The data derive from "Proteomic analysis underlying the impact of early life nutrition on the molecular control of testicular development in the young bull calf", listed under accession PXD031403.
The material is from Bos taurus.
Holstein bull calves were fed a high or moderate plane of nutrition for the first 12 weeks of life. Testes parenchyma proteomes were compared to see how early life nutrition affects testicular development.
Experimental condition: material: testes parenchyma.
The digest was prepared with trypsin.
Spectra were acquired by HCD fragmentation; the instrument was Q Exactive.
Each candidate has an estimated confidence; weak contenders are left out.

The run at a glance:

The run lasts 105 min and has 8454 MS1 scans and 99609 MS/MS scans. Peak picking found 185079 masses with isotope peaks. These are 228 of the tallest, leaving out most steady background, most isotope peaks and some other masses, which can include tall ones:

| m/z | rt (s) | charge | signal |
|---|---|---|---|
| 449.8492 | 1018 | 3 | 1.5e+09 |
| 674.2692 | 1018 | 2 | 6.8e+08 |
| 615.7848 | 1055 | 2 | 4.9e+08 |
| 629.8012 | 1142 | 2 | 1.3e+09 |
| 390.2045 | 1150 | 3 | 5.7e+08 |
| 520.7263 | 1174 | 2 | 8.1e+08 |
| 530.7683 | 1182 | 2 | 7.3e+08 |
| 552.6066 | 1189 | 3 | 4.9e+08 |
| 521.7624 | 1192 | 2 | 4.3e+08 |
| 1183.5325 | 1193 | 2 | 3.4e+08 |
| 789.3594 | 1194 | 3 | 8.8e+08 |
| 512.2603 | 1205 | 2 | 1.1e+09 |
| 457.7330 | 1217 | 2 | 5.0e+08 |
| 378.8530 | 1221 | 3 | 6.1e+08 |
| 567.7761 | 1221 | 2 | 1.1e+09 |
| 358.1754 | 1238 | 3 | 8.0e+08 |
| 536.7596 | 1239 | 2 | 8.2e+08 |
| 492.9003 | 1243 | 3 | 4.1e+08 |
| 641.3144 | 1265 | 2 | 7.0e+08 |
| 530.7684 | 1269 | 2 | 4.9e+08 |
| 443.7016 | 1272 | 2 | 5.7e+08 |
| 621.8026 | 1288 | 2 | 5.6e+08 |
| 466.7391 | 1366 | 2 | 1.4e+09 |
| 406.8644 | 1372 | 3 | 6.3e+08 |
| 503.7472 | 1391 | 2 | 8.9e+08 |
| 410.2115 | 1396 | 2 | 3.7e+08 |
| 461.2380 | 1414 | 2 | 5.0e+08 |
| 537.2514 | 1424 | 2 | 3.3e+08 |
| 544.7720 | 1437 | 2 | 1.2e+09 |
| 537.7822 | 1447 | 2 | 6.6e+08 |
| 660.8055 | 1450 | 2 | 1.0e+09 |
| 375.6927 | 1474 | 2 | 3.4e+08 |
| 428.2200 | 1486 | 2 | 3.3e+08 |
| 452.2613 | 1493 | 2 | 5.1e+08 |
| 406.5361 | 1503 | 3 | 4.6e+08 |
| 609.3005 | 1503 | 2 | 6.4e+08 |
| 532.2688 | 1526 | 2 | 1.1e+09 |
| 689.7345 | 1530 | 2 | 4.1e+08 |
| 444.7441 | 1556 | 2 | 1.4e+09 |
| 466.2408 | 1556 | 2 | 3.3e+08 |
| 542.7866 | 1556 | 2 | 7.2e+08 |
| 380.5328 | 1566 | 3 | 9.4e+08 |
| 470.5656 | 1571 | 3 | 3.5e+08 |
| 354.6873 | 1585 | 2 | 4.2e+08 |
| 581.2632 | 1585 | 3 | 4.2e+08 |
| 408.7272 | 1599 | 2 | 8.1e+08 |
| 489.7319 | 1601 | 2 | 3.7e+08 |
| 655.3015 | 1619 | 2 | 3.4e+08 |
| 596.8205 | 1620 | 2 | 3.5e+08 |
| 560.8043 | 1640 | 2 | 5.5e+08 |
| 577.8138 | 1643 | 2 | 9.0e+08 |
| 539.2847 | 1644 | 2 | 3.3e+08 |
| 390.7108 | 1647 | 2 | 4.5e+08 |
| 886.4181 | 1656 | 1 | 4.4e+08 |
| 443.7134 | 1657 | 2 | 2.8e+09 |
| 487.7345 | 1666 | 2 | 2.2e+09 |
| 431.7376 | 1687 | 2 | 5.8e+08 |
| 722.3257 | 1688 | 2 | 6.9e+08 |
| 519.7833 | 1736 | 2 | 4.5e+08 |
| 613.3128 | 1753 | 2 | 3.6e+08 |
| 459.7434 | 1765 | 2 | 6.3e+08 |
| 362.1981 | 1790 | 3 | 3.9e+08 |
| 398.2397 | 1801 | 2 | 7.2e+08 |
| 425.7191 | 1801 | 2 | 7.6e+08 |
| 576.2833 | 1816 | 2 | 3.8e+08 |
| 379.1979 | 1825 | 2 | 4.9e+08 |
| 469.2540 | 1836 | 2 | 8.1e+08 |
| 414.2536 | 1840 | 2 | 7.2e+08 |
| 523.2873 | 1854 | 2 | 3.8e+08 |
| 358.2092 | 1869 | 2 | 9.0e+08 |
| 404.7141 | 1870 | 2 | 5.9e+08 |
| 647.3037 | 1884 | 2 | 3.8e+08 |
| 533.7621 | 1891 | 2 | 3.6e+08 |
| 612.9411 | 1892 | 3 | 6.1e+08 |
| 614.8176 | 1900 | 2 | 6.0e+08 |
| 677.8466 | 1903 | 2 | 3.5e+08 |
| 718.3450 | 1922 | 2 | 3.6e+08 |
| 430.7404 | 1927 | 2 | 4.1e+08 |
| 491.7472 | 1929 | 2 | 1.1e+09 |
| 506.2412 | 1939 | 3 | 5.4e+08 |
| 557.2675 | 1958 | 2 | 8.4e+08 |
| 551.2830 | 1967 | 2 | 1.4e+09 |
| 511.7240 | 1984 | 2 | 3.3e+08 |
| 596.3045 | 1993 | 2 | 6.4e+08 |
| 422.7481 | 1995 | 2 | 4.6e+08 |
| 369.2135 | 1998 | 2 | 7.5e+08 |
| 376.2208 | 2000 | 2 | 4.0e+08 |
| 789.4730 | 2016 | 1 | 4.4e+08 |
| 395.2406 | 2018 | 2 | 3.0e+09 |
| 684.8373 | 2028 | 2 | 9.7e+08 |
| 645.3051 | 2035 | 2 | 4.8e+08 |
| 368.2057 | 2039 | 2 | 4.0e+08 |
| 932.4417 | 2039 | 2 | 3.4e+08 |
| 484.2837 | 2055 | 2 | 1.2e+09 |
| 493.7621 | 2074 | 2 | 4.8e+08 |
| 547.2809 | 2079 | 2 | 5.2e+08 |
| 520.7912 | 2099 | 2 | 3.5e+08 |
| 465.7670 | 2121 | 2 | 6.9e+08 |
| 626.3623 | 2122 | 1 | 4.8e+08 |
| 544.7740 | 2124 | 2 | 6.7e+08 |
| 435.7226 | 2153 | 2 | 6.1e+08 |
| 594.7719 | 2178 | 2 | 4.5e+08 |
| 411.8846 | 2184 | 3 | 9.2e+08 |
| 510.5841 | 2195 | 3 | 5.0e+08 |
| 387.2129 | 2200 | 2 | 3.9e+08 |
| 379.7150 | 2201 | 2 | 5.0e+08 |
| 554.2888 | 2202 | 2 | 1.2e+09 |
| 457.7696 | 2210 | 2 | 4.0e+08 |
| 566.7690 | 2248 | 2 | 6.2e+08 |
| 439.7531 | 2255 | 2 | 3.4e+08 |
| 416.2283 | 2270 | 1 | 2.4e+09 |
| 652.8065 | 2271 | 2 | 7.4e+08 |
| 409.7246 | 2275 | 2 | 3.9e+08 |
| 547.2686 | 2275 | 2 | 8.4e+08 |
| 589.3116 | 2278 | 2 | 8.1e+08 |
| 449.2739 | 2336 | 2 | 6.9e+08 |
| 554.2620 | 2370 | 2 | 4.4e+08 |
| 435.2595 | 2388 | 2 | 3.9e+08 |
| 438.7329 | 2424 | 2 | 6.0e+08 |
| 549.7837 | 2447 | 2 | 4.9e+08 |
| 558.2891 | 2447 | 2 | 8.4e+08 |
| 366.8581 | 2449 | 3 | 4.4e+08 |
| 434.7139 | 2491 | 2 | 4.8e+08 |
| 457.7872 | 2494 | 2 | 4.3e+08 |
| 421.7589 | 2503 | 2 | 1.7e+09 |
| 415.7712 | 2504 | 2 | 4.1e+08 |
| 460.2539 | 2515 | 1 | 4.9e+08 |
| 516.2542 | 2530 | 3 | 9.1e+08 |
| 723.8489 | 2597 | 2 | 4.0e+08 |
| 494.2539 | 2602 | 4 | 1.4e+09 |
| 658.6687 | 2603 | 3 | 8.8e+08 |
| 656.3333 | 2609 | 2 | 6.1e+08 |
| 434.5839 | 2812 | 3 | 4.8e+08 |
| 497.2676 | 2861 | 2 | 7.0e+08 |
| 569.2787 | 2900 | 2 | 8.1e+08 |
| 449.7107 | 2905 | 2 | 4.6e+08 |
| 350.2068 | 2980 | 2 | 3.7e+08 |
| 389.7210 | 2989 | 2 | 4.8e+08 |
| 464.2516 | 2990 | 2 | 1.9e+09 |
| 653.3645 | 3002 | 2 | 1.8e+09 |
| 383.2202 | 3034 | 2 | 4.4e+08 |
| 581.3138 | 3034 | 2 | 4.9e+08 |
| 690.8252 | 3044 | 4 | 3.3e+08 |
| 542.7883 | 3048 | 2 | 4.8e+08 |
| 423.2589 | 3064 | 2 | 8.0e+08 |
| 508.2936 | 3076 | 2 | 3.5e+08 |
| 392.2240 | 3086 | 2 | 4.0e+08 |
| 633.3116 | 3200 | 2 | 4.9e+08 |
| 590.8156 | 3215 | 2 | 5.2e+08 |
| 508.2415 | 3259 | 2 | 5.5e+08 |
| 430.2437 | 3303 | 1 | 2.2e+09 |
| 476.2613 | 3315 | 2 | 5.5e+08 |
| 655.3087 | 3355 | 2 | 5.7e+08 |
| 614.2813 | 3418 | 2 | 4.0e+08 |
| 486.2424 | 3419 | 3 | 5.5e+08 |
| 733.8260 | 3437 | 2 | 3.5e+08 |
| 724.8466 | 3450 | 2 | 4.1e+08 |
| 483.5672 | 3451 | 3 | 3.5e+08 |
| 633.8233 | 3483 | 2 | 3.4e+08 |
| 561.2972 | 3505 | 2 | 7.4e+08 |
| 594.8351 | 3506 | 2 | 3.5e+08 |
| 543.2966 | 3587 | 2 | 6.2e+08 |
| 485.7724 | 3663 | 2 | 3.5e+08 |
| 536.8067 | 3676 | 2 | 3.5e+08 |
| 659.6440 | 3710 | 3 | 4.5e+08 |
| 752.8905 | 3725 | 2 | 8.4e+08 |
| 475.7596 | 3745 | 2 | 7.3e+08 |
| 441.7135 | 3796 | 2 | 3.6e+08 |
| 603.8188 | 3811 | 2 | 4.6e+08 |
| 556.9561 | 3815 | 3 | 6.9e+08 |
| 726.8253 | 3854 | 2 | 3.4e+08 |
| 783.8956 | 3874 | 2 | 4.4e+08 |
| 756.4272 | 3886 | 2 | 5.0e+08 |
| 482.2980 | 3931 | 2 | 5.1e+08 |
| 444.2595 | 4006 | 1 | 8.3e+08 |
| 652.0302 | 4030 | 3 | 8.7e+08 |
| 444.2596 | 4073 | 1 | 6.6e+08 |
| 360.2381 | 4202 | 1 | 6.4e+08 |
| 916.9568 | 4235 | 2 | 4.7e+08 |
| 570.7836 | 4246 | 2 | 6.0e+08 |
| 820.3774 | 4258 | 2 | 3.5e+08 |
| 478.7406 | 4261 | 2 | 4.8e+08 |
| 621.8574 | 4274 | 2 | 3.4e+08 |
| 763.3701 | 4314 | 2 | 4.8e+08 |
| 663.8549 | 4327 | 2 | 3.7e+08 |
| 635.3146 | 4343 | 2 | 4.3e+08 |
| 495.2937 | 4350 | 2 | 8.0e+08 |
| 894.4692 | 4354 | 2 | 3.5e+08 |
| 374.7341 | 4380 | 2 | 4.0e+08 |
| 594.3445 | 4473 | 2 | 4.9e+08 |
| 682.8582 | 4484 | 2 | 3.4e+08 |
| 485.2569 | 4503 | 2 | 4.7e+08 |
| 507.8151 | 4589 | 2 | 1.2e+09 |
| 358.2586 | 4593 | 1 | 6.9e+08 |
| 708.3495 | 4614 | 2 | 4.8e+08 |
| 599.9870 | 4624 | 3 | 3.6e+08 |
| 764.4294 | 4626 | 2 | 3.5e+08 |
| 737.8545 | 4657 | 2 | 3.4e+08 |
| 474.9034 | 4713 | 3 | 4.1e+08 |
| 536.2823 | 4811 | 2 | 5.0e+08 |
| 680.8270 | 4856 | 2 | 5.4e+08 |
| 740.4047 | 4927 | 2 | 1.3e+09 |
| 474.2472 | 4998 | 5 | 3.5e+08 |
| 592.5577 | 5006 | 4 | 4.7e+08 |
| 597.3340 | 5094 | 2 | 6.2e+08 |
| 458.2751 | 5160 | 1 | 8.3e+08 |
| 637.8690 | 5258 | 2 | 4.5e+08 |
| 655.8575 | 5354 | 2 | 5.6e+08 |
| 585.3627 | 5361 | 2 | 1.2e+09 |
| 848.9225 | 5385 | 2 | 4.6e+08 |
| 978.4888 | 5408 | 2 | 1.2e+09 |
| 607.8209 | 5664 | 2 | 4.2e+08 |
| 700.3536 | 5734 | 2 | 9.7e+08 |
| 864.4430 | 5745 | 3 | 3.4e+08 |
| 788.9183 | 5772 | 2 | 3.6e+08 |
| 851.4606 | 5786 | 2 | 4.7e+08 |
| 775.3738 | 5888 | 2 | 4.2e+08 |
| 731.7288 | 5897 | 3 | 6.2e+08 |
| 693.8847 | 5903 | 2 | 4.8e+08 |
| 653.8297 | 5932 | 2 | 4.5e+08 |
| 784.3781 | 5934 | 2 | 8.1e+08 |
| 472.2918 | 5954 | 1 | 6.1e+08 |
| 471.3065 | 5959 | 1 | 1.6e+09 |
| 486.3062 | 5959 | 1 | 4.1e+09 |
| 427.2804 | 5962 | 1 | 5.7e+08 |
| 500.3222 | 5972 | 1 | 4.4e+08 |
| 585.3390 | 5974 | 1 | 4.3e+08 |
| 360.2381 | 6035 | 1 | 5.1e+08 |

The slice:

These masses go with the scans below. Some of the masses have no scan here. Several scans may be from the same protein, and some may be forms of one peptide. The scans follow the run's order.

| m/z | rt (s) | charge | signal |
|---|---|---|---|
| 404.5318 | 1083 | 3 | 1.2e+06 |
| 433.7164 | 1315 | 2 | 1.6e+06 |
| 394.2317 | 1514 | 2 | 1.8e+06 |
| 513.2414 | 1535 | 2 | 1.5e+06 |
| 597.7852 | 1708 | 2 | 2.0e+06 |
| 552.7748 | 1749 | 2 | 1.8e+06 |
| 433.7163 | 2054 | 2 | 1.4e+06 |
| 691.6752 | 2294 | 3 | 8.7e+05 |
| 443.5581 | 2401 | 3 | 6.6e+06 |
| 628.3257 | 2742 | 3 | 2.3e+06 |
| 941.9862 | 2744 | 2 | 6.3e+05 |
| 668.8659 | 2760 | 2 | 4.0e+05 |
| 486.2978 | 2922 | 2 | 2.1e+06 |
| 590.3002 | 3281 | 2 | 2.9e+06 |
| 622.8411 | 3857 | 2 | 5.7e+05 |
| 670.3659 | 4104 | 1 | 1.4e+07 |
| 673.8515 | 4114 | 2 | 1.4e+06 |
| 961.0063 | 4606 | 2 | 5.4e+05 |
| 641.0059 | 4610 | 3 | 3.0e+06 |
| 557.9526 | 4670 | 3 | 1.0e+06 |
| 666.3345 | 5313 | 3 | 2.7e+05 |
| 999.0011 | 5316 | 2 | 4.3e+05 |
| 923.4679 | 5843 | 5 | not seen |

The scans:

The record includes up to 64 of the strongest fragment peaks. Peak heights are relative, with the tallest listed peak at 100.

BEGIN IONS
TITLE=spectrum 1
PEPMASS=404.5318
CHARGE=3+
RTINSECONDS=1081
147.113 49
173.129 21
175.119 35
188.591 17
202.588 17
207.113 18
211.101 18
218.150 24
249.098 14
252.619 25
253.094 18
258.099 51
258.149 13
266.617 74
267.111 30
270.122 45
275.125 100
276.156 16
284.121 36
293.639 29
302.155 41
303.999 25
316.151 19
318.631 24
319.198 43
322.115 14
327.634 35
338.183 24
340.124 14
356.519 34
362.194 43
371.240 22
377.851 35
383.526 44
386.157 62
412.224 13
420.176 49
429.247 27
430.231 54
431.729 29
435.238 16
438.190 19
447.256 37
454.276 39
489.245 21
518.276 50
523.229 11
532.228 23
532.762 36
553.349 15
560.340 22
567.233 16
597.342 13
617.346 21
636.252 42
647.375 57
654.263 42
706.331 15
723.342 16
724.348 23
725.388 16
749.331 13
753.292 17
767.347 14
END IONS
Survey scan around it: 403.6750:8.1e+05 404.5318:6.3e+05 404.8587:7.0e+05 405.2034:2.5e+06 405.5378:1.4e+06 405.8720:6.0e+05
Possible sequences:
- FSDHQAHIEK (90%)
From: Microtubule actin crosslinking factor 1 (MACF1, A0AAA9T0L5)
Peak labels: 147.113: y(1) +K; 276.156: y(2) +E; 597.342: y(5) +AHI; 725.388: y(6) +Q; 431.729: y(7)(2+) +H; 489.245: y(8)(2+) +D; 532.762: y(9)(2+) +S; 258.149: y(2)-H2O; 207.113: a(2)

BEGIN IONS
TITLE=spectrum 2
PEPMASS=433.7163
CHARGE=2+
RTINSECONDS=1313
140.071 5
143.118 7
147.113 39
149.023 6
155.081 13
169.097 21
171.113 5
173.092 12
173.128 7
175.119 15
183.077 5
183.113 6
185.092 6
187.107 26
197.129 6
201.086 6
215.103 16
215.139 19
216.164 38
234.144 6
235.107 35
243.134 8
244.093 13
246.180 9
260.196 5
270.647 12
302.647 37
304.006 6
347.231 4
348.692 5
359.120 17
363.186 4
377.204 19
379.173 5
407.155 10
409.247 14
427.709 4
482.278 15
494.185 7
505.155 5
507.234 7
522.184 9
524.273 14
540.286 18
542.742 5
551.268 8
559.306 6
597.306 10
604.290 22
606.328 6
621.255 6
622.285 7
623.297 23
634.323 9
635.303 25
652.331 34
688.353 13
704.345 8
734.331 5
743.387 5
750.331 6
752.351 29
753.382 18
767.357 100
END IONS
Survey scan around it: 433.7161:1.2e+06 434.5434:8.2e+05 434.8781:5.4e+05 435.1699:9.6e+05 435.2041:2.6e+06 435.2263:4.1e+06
Possible sequences:
- VDQDYVK (99%)
From: sphinganine-1-phosphate aldolase (SGPL1, A0A3Q1LM94)
Peak labels: 147.113: y(1) +K; 246.180: y(2) +V; 409.247: y(3) +Y; 524.273: y(4) +D; 652.331: y(5) +Q; 767.357: y(6) +D; 215.103: b(2) +VD; 621.255: b(5) +QDY; 634.323: y(5)-H2O; 635.303: y(5)-NH3; 750.331: y(6)-NH3; 187.107: a(2); 359.120: int(DQD); 407.155: int(QDY); 522.184: int(DQDY)

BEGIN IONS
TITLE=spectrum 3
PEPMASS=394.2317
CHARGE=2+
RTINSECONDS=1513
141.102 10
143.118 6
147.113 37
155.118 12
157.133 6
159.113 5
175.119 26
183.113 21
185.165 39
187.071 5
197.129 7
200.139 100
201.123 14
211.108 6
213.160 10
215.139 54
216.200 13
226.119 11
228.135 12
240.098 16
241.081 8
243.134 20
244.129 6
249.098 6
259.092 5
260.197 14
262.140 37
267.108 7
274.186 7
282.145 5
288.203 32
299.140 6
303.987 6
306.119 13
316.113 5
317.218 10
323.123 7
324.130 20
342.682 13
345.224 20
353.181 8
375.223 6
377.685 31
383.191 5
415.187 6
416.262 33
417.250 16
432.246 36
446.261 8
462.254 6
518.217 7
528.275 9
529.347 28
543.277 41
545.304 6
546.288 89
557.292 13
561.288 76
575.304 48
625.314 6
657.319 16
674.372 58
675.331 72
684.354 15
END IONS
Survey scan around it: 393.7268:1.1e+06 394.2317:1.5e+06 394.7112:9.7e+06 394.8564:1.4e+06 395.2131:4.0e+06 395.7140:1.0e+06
Possible sequences:
- IVEEGIK (99%)
From: Microtubule actin crosslinking factor 1 (MACF1, A0AAA9T0L5)
Peak labels: 147.113: y(1) +K; 260.197: y(2) +I; 317.218: y(3) +G; 446.261: y(4) +E; 575.304: y(5) +E; 674.372: y(6) +V; 213.160: b(2) +IV; 557.292: y(5)-H2O; 185.165: a(2)

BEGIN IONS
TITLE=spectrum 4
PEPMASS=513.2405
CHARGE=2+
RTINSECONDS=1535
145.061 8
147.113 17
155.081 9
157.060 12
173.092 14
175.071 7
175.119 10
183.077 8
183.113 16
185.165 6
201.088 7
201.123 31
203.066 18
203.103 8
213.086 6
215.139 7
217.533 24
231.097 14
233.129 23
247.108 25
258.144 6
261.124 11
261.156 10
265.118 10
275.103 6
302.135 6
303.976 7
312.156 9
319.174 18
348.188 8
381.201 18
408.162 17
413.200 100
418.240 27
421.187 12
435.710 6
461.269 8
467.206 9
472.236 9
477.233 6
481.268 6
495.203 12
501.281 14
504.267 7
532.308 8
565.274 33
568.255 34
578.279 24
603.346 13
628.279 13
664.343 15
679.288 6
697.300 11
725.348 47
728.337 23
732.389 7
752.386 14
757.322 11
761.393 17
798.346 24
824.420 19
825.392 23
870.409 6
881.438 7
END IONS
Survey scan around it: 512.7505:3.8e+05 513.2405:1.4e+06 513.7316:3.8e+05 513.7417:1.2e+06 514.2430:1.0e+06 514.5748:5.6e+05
Possible sequences:
- EAPYM(+15.99)VSGR (99%)
From: Golgin A3 (GOLGA3, A0AAA9SFD3)
Peak labels: 175.119: y(1) +R; 319.174: y(3) +SG; 418.240: y(4) +V; 565.274: y(5) +M(+15.99); 728.337: y(6) +Y; 825.392: y(7) +P; 413.200: y(7)(2+); 201.088: b(2) +EA; 501.281: y(5)-CH4SO; 664.343: y(6)-CH4SO; 761.393: y(7)-CH4SO; 381.201: y(7)-CH4SO(2+); 183.077: b(2)-H2O; 173.092: a(2); 408.162: int(PYM(+15.99))
Likely also present: EYEAALNSK, charge 2, m/z 512.75; its peaks: 147.113: y(1); 348.188: y(3); 461.269: y(4); 532.308: y(5); 603.346: y(6); 732.389: y(7)

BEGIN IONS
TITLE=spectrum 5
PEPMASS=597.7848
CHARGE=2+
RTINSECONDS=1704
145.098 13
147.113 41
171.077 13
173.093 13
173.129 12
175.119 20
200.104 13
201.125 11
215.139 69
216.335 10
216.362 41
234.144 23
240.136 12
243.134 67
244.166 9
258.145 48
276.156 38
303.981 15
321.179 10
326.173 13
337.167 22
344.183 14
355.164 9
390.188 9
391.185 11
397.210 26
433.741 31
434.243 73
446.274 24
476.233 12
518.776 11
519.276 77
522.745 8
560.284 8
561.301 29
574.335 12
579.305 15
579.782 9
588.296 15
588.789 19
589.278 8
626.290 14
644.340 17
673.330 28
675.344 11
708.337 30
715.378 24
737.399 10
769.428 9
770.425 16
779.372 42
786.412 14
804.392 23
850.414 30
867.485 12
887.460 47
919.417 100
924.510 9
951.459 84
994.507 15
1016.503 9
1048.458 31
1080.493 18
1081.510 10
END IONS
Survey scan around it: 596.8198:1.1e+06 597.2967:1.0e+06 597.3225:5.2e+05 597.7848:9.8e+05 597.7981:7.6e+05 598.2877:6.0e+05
Possible sequences:
- RLEEFEDEK (95%)
From: Golgin A3 (GOLGA3, A0AAA9SFD3)
Peak labels: 147.113: y(1) +K; 276.156: y(2) +E; 391.185: y(3) +D; 675.344: b(5); 804.392: b(6) +E; 919.417: b(7) +D; 1048.458: b(8) +E; 258.145: y(2)-H2O; 588.789: parent-H2O(2+); 589.278: parent-NH3(2+)

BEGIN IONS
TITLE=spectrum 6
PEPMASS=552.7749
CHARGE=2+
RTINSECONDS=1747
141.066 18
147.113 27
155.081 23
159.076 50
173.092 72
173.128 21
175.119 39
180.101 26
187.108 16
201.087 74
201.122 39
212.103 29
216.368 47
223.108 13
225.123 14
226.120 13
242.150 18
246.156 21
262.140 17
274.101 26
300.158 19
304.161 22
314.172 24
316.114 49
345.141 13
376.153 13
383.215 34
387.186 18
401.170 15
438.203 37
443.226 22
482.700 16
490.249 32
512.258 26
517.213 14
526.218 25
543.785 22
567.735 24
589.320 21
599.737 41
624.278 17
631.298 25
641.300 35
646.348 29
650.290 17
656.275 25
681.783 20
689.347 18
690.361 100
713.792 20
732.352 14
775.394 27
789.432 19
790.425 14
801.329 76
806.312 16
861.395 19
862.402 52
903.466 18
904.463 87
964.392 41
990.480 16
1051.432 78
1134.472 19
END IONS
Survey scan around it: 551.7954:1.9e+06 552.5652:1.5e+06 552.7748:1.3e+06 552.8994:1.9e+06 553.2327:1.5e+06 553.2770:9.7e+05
Possible sequences:
- AEDVTVVEDK (99%)
From: Microtubule actin crosslinking factor 1 (MACF1, A0AAA9T0L5)
Peak labels: 147.113: y(1) +K; 262.140: y(2) +D; 490.249: y(4) +VE; 589.320: y(5) +V; 690.361: y(6) +T; 789.432: y(7) +V; 904.463: y(8) +D; 201.087: b(2) +AE; 316.114: b(3) +D; 173.092: a(2)
Likely also present: ASADLM(+15.99)SYC(+57.02)EEHAR, charge 3, m/z 552.56; its peaks: 159.076: b(2); 175.119: y(1); 246.156: y(2); 345.141: b(4); 383.215: y(3); 512.258: y(4); 641.300: y(5); 801.329: y(6); 964.392: y(7); 1051.432: y(8)

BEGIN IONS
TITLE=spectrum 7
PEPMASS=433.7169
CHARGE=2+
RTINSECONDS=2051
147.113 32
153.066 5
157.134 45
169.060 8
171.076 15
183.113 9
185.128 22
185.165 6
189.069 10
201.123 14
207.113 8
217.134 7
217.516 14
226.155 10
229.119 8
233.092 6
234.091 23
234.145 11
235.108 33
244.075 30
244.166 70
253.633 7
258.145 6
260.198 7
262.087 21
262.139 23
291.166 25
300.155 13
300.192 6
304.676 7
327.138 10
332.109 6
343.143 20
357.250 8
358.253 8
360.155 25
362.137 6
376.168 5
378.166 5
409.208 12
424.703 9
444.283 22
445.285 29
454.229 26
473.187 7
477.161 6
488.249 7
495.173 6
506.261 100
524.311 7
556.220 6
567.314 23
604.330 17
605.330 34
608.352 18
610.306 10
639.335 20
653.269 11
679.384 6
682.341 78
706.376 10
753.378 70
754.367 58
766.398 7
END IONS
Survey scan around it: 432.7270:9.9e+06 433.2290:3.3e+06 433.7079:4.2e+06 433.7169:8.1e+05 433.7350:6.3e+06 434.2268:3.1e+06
Possible sequences:
- DFSELQK (80%)
From: Microtubule actin crosslinking factor 1 (MACF1, A0AAA9T0L5), if the peptide is right
Peak labels: 147.113: y(1) +K; 604.330: y(5); 258.145: y(2)-NH3; 235.108: a(2); 424.703: parent-H2O(2+)

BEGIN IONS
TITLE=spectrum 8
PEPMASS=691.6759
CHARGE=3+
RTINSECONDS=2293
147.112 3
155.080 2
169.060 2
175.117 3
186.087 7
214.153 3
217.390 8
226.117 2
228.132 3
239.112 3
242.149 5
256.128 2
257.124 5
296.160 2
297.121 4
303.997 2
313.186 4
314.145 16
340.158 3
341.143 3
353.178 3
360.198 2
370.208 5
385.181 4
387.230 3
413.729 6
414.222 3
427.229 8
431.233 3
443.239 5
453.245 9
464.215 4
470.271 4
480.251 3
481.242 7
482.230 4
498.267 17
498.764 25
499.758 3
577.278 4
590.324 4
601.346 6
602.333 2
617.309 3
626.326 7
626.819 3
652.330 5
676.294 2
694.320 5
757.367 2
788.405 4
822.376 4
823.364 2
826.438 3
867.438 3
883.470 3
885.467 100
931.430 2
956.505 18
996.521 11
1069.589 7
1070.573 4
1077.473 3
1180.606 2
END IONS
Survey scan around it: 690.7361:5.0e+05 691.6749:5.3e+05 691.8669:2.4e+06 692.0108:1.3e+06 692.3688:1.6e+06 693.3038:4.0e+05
Possible sequences: none found
Some peaks fit a peptide that may have been co-isolated: GQQLAPPTADAVSK, charge 2, m/z 691.86; its peaks: 147.112: y(1); 186.087: b(2); 314.145: b(3); 427.229: b(4); 498.267: b(5); 885.467: y(9); 956.505: y(10); 1069.589: y(11)

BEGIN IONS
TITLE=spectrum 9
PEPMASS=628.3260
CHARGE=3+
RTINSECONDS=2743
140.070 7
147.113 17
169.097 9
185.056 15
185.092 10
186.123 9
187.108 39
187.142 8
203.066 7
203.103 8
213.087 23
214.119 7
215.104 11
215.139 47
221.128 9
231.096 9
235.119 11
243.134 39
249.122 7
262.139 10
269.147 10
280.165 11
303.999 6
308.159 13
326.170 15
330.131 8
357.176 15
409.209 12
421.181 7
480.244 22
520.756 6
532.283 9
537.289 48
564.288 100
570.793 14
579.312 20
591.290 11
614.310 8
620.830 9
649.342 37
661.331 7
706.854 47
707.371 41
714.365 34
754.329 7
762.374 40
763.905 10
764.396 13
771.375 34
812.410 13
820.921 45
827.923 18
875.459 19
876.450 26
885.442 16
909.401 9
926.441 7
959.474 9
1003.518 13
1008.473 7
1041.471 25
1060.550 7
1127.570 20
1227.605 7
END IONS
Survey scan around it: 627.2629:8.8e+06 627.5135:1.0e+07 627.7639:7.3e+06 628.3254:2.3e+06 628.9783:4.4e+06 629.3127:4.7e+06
Possible sequences:
- LENVSLSHQLTETQQR (99%)
From: Golgin A3 (GOLGA3, A0AAA9SFD3)
Peak labels: 532.283: y(4); 661.331: y(5) +E; 762.374: y(6) +T; 875.459: y(7) +L; 1003.518: y(8) +Q; 570.793: y(9)(2+) +H; 1227.605: y(10) +S; 614.310: y(10)(2+); 714.365: y(12)(2+) +SL; 763.905: y(13)(2+) +V; 820.921: y(14)(2+) +N; 885.442: y(15)(2+) +E; 243.134: b(2) +LE; 357.176: b(3) +N; 812.410: y(14)-NH3(2+); 215.139: a(2)
Likely also present: ETLEDGLPAHDGLPAHGR, charge 3, m/z 628.98; its peaks: 231.096: b(2); 537.289: y(5); 926.441: b(9); 959.474: y(9); 1127.570: y(11)

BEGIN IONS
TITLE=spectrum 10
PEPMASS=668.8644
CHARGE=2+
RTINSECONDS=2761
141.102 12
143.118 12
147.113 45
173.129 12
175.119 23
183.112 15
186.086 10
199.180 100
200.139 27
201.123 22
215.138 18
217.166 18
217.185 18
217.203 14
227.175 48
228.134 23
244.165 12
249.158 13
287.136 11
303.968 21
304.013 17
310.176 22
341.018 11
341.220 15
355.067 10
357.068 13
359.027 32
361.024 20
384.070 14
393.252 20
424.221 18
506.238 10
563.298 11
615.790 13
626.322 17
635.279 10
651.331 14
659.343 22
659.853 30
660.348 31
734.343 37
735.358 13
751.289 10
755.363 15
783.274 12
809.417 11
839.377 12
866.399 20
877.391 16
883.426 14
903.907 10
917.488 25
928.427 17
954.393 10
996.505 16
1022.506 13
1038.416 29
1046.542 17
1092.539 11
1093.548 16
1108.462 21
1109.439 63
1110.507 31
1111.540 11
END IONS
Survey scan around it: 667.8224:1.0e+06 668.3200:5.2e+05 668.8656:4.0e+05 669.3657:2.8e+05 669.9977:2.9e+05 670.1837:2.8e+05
Possible sequences:
- QVLLQEVENHK (99%)
From: BCL2 interacting protein 1 (BNIP1, A0ABI0NZA1)
Peak labels: 147.113: y(1) +K; 626.322: y(5); 755.363: y(6) +E; 883.426: y(7) +Q; 996.505: y(8) +L; 228.134: b(2) +QV; 341.220: b(3) +L; 866.399: y(7)-NH3; 200.139: a(2); 659.853: parent-H2O(2+); 660.348: parent-NH3(2+)

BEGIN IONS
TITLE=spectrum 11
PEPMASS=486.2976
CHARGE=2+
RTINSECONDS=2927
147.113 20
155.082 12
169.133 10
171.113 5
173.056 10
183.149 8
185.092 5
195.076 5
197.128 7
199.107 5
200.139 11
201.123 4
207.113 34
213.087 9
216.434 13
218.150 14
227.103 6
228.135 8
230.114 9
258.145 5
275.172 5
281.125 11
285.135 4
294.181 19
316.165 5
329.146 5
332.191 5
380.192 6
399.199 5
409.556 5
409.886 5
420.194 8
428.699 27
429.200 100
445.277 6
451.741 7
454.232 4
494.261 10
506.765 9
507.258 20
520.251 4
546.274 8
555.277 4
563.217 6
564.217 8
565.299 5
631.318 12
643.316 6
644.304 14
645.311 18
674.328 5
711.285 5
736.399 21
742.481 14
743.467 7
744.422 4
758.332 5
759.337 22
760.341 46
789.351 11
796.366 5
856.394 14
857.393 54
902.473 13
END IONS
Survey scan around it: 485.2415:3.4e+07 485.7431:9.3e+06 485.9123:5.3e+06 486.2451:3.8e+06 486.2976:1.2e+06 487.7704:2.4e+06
Possible sequences:
- TQLQLLQK (90%)
From: Golgin A3 (GOLGA3, A0AAA9SFD3)
Peak labels: 147.113: y(1) +K; 275.172: y(2) +Q; 742.481: y(6); 230.114: b(2) +TQ; 258.145: y(2)-NH3; 213.087: b(2)-NH3; 454.232: b(4)-NH3

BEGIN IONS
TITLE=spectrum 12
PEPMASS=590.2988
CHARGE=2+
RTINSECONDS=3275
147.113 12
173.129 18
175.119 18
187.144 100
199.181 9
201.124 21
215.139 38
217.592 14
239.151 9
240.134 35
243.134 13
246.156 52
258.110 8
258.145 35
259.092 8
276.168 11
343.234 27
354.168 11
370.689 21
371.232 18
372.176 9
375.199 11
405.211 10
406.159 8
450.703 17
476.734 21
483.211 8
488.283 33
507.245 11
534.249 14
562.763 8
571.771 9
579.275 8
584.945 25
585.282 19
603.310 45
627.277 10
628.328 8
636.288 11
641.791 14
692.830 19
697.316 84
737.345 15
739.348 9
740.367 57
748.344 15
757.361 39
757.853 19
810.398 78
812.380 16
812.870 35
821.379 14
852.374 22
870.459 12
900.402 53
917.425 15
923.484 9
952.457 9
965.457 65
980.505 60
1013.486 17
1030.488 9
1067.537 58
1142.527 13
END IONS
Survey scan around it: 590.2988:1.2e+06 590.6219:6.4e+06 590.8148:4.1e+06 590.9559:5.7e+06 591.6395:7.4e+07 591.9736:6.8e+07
Possible sequences:
- TILDANEEFK (99%)
From: BCL2 interacting protein 1 (BNIP1, A0ABI0NZA1)
Peak labels: 147.113: y(1) +K; 737.345: y(6); 852.374: y(7) +D; 965.457: y(8) +L; 215.139: b(2) +TI; 628.328: b(6); 405.211: y(3)-H2O; 187.144: a(2); 406.159: int(EEF)
Likely also present: KQELEEIC(+57.02)HDLEAR, charge 3, m/z 590.62; its peaks: 175.119: y(1); 246.156: y(2); 375.199: y(3); 488.283: y(4); 603.310: y(5); 740.367: y(6); 870.459: b(7); 900.402: y(7); 1013.486: y(8); 1030.488: b(8); 1142.527: y(9)

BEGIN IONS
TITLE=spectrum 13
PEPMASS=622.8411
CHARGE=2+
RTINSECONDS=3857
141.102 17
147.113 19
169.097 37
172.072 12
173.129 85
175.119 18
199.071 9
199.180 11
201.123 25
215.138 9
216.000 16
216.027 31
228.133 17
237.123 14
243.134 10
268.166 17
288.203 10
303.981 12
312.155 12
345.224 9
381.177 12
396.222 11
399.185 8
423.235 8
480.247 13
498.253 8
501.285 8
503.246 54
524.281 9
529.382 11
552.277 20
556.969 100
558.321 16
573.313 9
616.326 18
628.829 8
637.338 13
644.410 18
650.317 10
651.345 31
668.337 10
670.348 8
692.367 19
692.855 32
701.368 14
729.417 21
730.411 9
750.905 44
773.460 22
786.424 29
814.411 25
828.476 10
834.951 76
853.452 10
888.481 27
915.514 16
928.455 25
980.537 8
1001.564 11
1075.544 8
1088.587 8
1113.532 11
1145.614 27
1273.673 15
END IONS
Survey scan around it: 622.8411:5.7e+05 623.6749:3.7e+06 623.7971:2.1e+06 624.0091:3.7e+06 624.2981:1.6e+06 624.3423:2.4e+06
Possible sequences:
- ESLSVIIPSDGK (99%)
From: Microtubule actin crosslinking factor 1 (MACF1, A0AAA9T0L5)
Peak labels: 147.113: y(1) +K; 503.246: y(5); 616.326: y(6) +I; 729.417: y(7) +I; 828.476: y(8) +V; 915.514: y(9) +S; 558.321: y(11)(2+) +SL; 199.071: b(2)-H2O; 312.155: b(3)-H2O; 399.185: b(4)-H2O; 498.253: b(5)-H2O
Likely also present: GNFNYVEFTR, charge 2, m/z 623.80; its peaks: 172.072: b(2); 175.119: y(1); 423.235: y(3); 552.277: y(4); 651.345: y(5); 814.411: y(6); 928.455: y(7)

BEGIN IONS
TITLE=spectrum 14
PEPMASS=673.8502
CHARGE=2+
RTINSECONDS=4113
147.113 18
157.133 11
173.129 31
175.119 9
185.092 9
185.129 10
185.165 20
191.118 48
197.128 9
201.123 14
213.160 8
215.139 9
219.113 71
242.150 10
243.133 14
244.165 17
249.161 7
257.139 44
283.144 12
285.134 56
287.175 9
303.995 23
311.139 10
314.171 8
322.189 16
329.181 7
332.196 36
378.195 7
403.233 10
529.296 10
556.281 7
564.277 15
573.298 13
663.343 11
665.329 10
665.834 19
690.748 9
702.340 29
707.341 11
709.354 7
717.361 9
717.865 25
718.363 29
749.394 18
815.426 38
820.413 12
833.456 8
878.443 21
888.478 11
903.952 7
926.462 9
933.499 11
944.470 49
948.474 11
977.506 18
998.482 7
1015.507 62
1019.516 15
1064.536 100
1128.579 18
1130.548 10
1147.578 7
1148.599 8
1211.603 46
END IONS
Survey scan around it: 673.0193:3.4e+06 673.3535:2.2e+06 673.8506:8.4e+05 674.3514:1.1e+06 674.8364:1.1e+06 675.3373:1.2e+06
Possible sequences:
- AFLAELEQNSPK (99%)
From: Microtubule actin crosslinking factor 1 (MACF1, A0AAA9T0L5)
Peak labels: 147.113: y(1) +K; 244.165: y(2) +P; 573.298: y(5) +QNS; 702.340: y(6) +E; 815.426: y(7) +L; 944.470: y(8) +E; 1015.507: y(9) +A; 1128.579: y(10) +L; 219.113: b(2) +AF; 332.196: b(3) +L; 403.233: b(4) +A; 314.171: y(3)-NH3; 926.462: y(8)-H2O; 191.118: a(2)
Likely also present: SIQADGLVWGSSK, charge 2, m/z 674.35; its peaks: 201.123: b(2); 329.181: b(3); 378.195: y(4); 564.277: y(5); 663.343: y(6); 948.474: y(9); 1019.516: y(10); 1147.578: y(11)

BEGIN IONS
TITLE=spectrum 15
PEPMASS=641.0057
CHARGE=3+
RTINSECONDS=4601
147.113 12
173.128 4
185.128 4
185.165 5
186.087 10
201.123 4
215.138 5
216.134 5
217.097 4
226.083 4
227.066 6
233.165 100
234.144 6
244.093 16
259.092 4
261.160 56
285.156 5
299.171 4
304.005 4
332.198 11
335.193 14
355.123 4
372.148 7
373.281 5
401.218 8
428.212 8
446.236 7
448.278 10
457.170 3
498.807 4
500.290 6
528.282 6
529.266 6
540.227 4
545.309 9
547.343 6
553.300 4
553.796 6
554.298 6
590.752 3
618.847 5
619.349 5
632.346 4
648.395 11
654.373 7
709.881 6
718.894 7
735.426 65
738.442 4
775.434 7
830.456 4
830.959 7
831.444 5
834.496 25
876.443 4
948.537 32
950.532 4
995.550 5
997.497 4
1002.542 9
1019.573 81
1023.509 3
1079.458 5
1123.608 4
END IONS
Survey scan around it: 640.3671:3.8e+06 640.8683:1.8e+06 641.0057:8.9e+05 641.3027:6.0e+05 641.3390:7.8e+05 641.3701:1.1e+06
Possible sequences:
- DQQLEALQQEHLDLLK (99%)
From: Golgin A3 (GOLGA3, A0AAA9SFD3)
Peak labels: 147.113: y(1) +K; 373.281: y(3) +LL; 738.442: y(6) +HLD; 995.550: y(8) +QE; 1123.608: y(9) +Q; 618.847: y(10)(2+) +L; 654.373: y(11)(2+) +A; 718.894: y(12)(2+) +E; 775.434: y(13)(2+) +L; 244.093: b(2) +DQ; 372.148: b(3) +Q; 553.300: y(9)-H2O(2+); 553.796: y(9)-NH3(2+); 709.881: y(12)-H2O(2+); 830.456: y(14)-H2O(2+); 830.959: y(14)-NH3(2+); 226.083: b(2)-H2O; 227.066: b(2)-NH3; 355.123: b(3)-NH3; 554.298: y(9)-NH3(2+) 13C; 619.349: y(10)(2+) 13C
Likely also present: FLANVSTVLTSK, charge 2, m/z 640.37; its peaks: 234.144: y(2); 261.160: b(2); 332.198: b(3); 335.193: y(3); 446.236: b(4); 448.278: y(4); 545.309: b(5); 547.343: y(5); 648.395: y(6); 735.426: y(7); 834.496: y(8); 948.537: y(9); 1019.573: y(10)

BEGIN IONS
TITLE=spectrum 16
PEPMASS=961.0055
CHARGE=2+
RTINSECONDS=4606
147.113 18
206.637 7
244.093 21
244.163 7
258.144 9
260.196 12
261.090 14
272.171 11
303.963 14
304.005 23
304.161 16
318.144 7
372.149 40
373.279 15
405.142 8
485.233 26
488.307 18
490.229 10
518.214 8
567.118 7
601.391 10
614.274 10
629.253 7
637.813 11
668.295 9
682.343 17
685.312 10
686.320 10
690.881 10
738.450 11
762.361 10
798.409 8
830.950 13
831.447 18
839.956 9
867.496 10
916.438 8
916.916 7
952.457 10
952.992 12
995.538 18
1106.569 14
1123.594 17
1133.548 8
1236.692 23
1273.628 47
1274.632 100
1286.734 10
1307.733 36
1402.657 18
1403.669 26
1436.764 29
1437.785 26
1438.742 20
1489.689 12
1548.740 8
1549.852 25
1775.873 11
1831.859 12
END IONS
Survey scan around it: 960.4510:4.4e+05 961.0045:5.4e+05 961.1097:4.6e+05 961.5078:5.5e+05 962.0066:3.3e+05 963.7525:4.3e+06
The same neutral mass as scan 15, in a different charge state and at about the same time. Shared peaks include scan 15's b(2), b(3), y(1), y(3), y(6), y(8) and y(9).
Possible sequences:
- DQQLEALQQEHLDLLK (99%)
From: Golgin A3 (GOLGA3, A0AAA9SFD3)
Peak labels: 147.113: y(1) +K; 260.196: y(2) +L; 373.279: y(3) +L; 488.307: y(4) +D; 601.391: y(5) +L; 738.450: y(6) +H; 867.496: y(7) +E; 995.538: y(8) +Q; 1123.594: y(9) +Q; 1236.692: y(10) +L; 1307.733: y(11) +A; 1436.764: y(12) +E; 1549.852: y(13) +L; 244.093: b(2) +DQ; 372.149: b(3) +Q; 485.233: b(4) +L; 614.274: b(5) +E; 685.312: b(6) +A; 798.409: b(7) +L; 1548.740: b(13); 1106.569: y(9)-NH3; 830.950: y(14)-NH3(2+); 668.295: b(6)-NH3; 831.447: y(14)-NH3(2+) 13C

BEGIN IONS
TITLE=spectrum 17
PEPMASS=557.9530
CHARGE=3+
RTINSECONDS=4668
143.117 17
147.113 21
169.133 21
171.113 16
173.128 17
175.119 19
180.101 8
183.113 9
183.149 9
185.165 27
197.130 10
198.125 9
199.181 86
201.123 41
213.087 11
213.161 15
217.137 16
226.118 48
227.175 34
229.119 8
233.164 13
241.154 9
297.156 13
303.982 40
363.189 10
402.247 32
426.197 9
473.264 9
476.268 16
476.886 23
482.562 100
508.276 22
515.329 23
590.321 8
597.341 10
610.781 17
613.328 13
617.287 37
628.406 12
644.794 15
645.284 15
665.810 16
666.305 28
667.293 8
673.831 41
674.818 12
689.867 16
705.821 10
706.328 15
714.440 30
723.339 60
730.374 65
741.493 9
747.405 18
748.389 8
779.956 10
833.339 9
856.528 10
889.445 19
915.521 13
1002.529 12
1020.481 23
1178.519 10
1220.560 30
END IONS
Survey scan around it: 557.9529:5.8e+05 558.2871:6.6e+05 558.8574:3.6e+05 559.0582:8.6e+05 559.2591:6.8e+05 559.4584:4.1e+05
Possible sequences:
- LLPQAEMFEHLSEK (99%)
From: Microtubule actin crosslinking factor 1 (MACF1, A0AAA9T0L5)
Peak labels: 147.113: y(1) +K; 363.189: y(3) +SE; 476.268: y(4) +L; 613.328: y(5) +H; 889.445: y(7) +FE; 1020.481: y(8) +M; 1220.560: y(10) +AE; 610.781: y(10)(2+); 674.818: y(11)(2+) +Q; 723.339: y(12)(2+) +P; 482.562: y(12)(3+); 227.175: b(2) +LL; 665.810: y(11)-H2O(2+); 666.305: y(11)-NH3(2+); 199.181: a(2); 297.156: int(PQA); 426.197: int(PQAE)

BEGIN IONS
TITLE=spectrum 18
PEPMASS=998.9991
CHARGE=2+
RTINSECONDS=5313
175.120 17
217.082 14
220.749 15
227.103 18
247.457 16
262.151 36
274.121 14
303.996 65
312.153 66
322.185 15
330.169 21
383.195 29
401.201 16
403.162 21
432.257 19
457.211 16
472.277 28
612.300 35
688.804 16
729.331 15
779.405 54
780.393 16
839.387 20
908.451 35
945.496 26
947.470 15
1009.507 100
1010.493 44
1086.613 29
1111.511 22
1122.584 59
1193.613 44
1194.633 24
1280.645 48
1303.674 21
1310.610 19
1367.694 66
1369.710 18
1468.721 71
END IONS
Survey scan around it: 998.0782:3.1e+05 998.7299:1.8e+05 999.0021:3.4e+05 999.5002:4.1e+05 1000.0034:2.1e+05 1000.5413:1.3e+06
Possible sequences:
- ESLAQTSSAITESLM(+15.99)GISR (99%)
From: BCL2 interacting protein 1 (BNIP1, A0ABI0NZA1)
Peak labels: 175.120: y(1) +R; 262.151: y(2) +S; 432.257: y(4) +GI; 779.405: y(7) +SLM(+15.99); 908.451: y(8) +E; 1009.507: y(9) +T; 1122.584: y(10) +I; 1193.613: y(11) +A; 1280.645: y(12) +S; 1367.694: y(13) +S; 1468.721: y(14) +T; 217.082: b(2) +ES; 330.169: b(3) +L; 401.201: b(4) +A; 945.496: y(9)-CH4SO; 312.153: b(3)-H2O; 383.195: b(4)-H2O; 612.300: b(6)-H2O

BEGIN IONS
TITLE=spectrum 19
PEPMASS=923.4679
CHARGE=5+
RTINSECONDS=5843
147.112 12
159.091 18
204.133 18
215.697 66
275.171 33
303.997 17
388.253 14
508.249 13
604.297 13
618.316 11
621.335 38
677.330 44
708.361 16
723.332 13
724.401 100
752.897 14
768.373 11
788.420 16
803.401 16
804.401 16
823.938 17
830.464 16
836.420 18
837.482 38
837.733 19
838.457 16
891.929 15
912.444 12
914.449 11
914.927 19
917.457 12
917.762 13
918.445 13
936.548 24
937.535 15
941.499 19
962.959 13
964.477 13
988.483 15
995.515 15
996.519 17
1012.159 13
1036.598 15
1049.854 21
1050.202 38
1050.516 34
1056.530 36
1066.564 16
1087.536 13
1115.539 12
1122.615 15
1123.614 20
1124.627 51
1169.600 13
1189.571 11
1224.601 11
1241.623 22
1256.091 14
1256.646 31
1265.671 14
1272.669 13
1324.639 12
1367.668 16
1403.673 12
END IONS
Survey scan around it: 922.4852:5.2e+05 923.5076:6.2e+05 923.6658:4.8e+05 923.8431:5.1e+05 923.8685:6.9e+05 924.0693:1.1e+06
Possible sequences:
- HQELLSQQQNFILATQSAQAFLDQHGHSLTPEEQQLLQEK (90%)
From: Microtubule actin crosslinking factor 1 (MACF1, A0AAA9T0L5)
Peak labels: 147.112: y(1) +K; 1241.623: y(10); 1115.539: y(19)(2+); 1224.601: y(21)(2+) +AF; 1367.668: y(24)(2+) +SAQ; 988.483: y(26)(3+) +TQ; 1012.159: y(27)(3+) +A; 1049.854: y(28)(3+) +L; 1087.536: y(29)(3+) +I; 508.249: b(4); 621.335: b(5) +L; 708.361: b(6) +S; 836.420: b(7) +Q; 964.477: b(8) +Q; 677.330: b(11)(2+) +QNF; 604.297: b(5)-NH3

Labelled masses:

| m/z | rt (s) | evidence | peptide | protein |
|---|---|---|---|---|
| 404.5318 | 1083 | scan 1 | FSDHQAHIEK | MACF1 |
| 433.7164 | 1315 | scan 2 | VDQDYVK | SGPL1 |
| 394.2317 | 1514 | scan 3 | IVEEGIK | MACF1 |
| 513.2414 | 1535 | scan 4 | EAPYM(+15.99)VSGR | GOLGA3 |
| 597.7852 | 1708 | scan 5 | RLEEFEDEK | GOLGA3 |
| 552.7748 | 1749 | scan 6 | AEDVTVVEDK | MACF1 |
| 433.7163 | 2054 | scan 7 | DFSELQK (uncertain) | MACF1, if the peptide is right |
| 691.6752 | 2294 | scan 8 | unknown | - |
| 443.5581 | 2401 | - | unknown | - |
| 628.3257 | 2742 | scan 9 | LENVSLSHQLTETQQR | GOLGA3 |
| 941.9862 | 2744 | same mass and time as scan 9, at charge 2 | LENVSLSHQLTETQQR | GOLGA3 |
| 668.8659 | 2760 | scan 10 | QVLLQEVENHK | BNIP1 |
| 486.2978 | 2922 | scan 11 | TQLQLLQK | GOLGA3 |
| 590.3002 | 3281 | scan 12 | TILDANEEFK | BNIP1 |
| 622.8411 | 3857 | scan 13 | ESLSVIIPSDGK | MACF1 |
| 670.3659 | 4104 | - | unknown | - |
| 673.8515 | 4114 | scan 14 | AFLAELEQNSPK | MACF1 |
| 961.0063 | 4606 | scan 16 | DQQLEALQQEHLDLLK | GOLGA3 |
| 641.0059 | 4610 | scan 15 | DQQLEALQQEHLDLLK | GOLGA3 |
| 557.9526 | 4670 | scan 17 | LLPQAEMFEHLSEK | MACF1 |
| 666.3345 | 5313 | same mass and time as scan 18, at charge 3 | ESLAQTSSAITESLM(+15.99)GISR | BNIP1 |
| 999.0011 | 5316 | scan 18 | ESLAQTSSAITESLM(+15.99)GISR | BNIP1 |
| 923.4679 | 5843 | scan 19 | HQELLSQQQNFILATQSAQAFLDQHGHSLTPEEQQLLQEK | MACF1 |

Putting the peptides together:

- Scans 1, 3, 6, 13, 14, 17 and 19: 7 peptides of Microtubule actin crosslinking factor 1 (MACF1, A0AAA9T0L5). These scans cover residues 2179-2188, 2803-2812, 2898-2909, 3014-3020, 3813-3852, 4216-4229 and 4509-4520 of its 7557 residues. Scan 7 may belong here too.
- Scans 4, 5, 9, 11, 15 and 16: 5 peptides of Golgin A3 (GOLGA3, A0AAA9SFD3). These scans cover residues 329-337, 604-619, 662-670, 698-713 and 1252-1259 of its 1496 residues.
- Scans 10, 12 and 18: 3 peptides of BCL2 interacting protein 1 (BNIP1, A0ABI0NZA1). These scans cover residues 75-85, 129-147 and 169-178 of its 228 residues.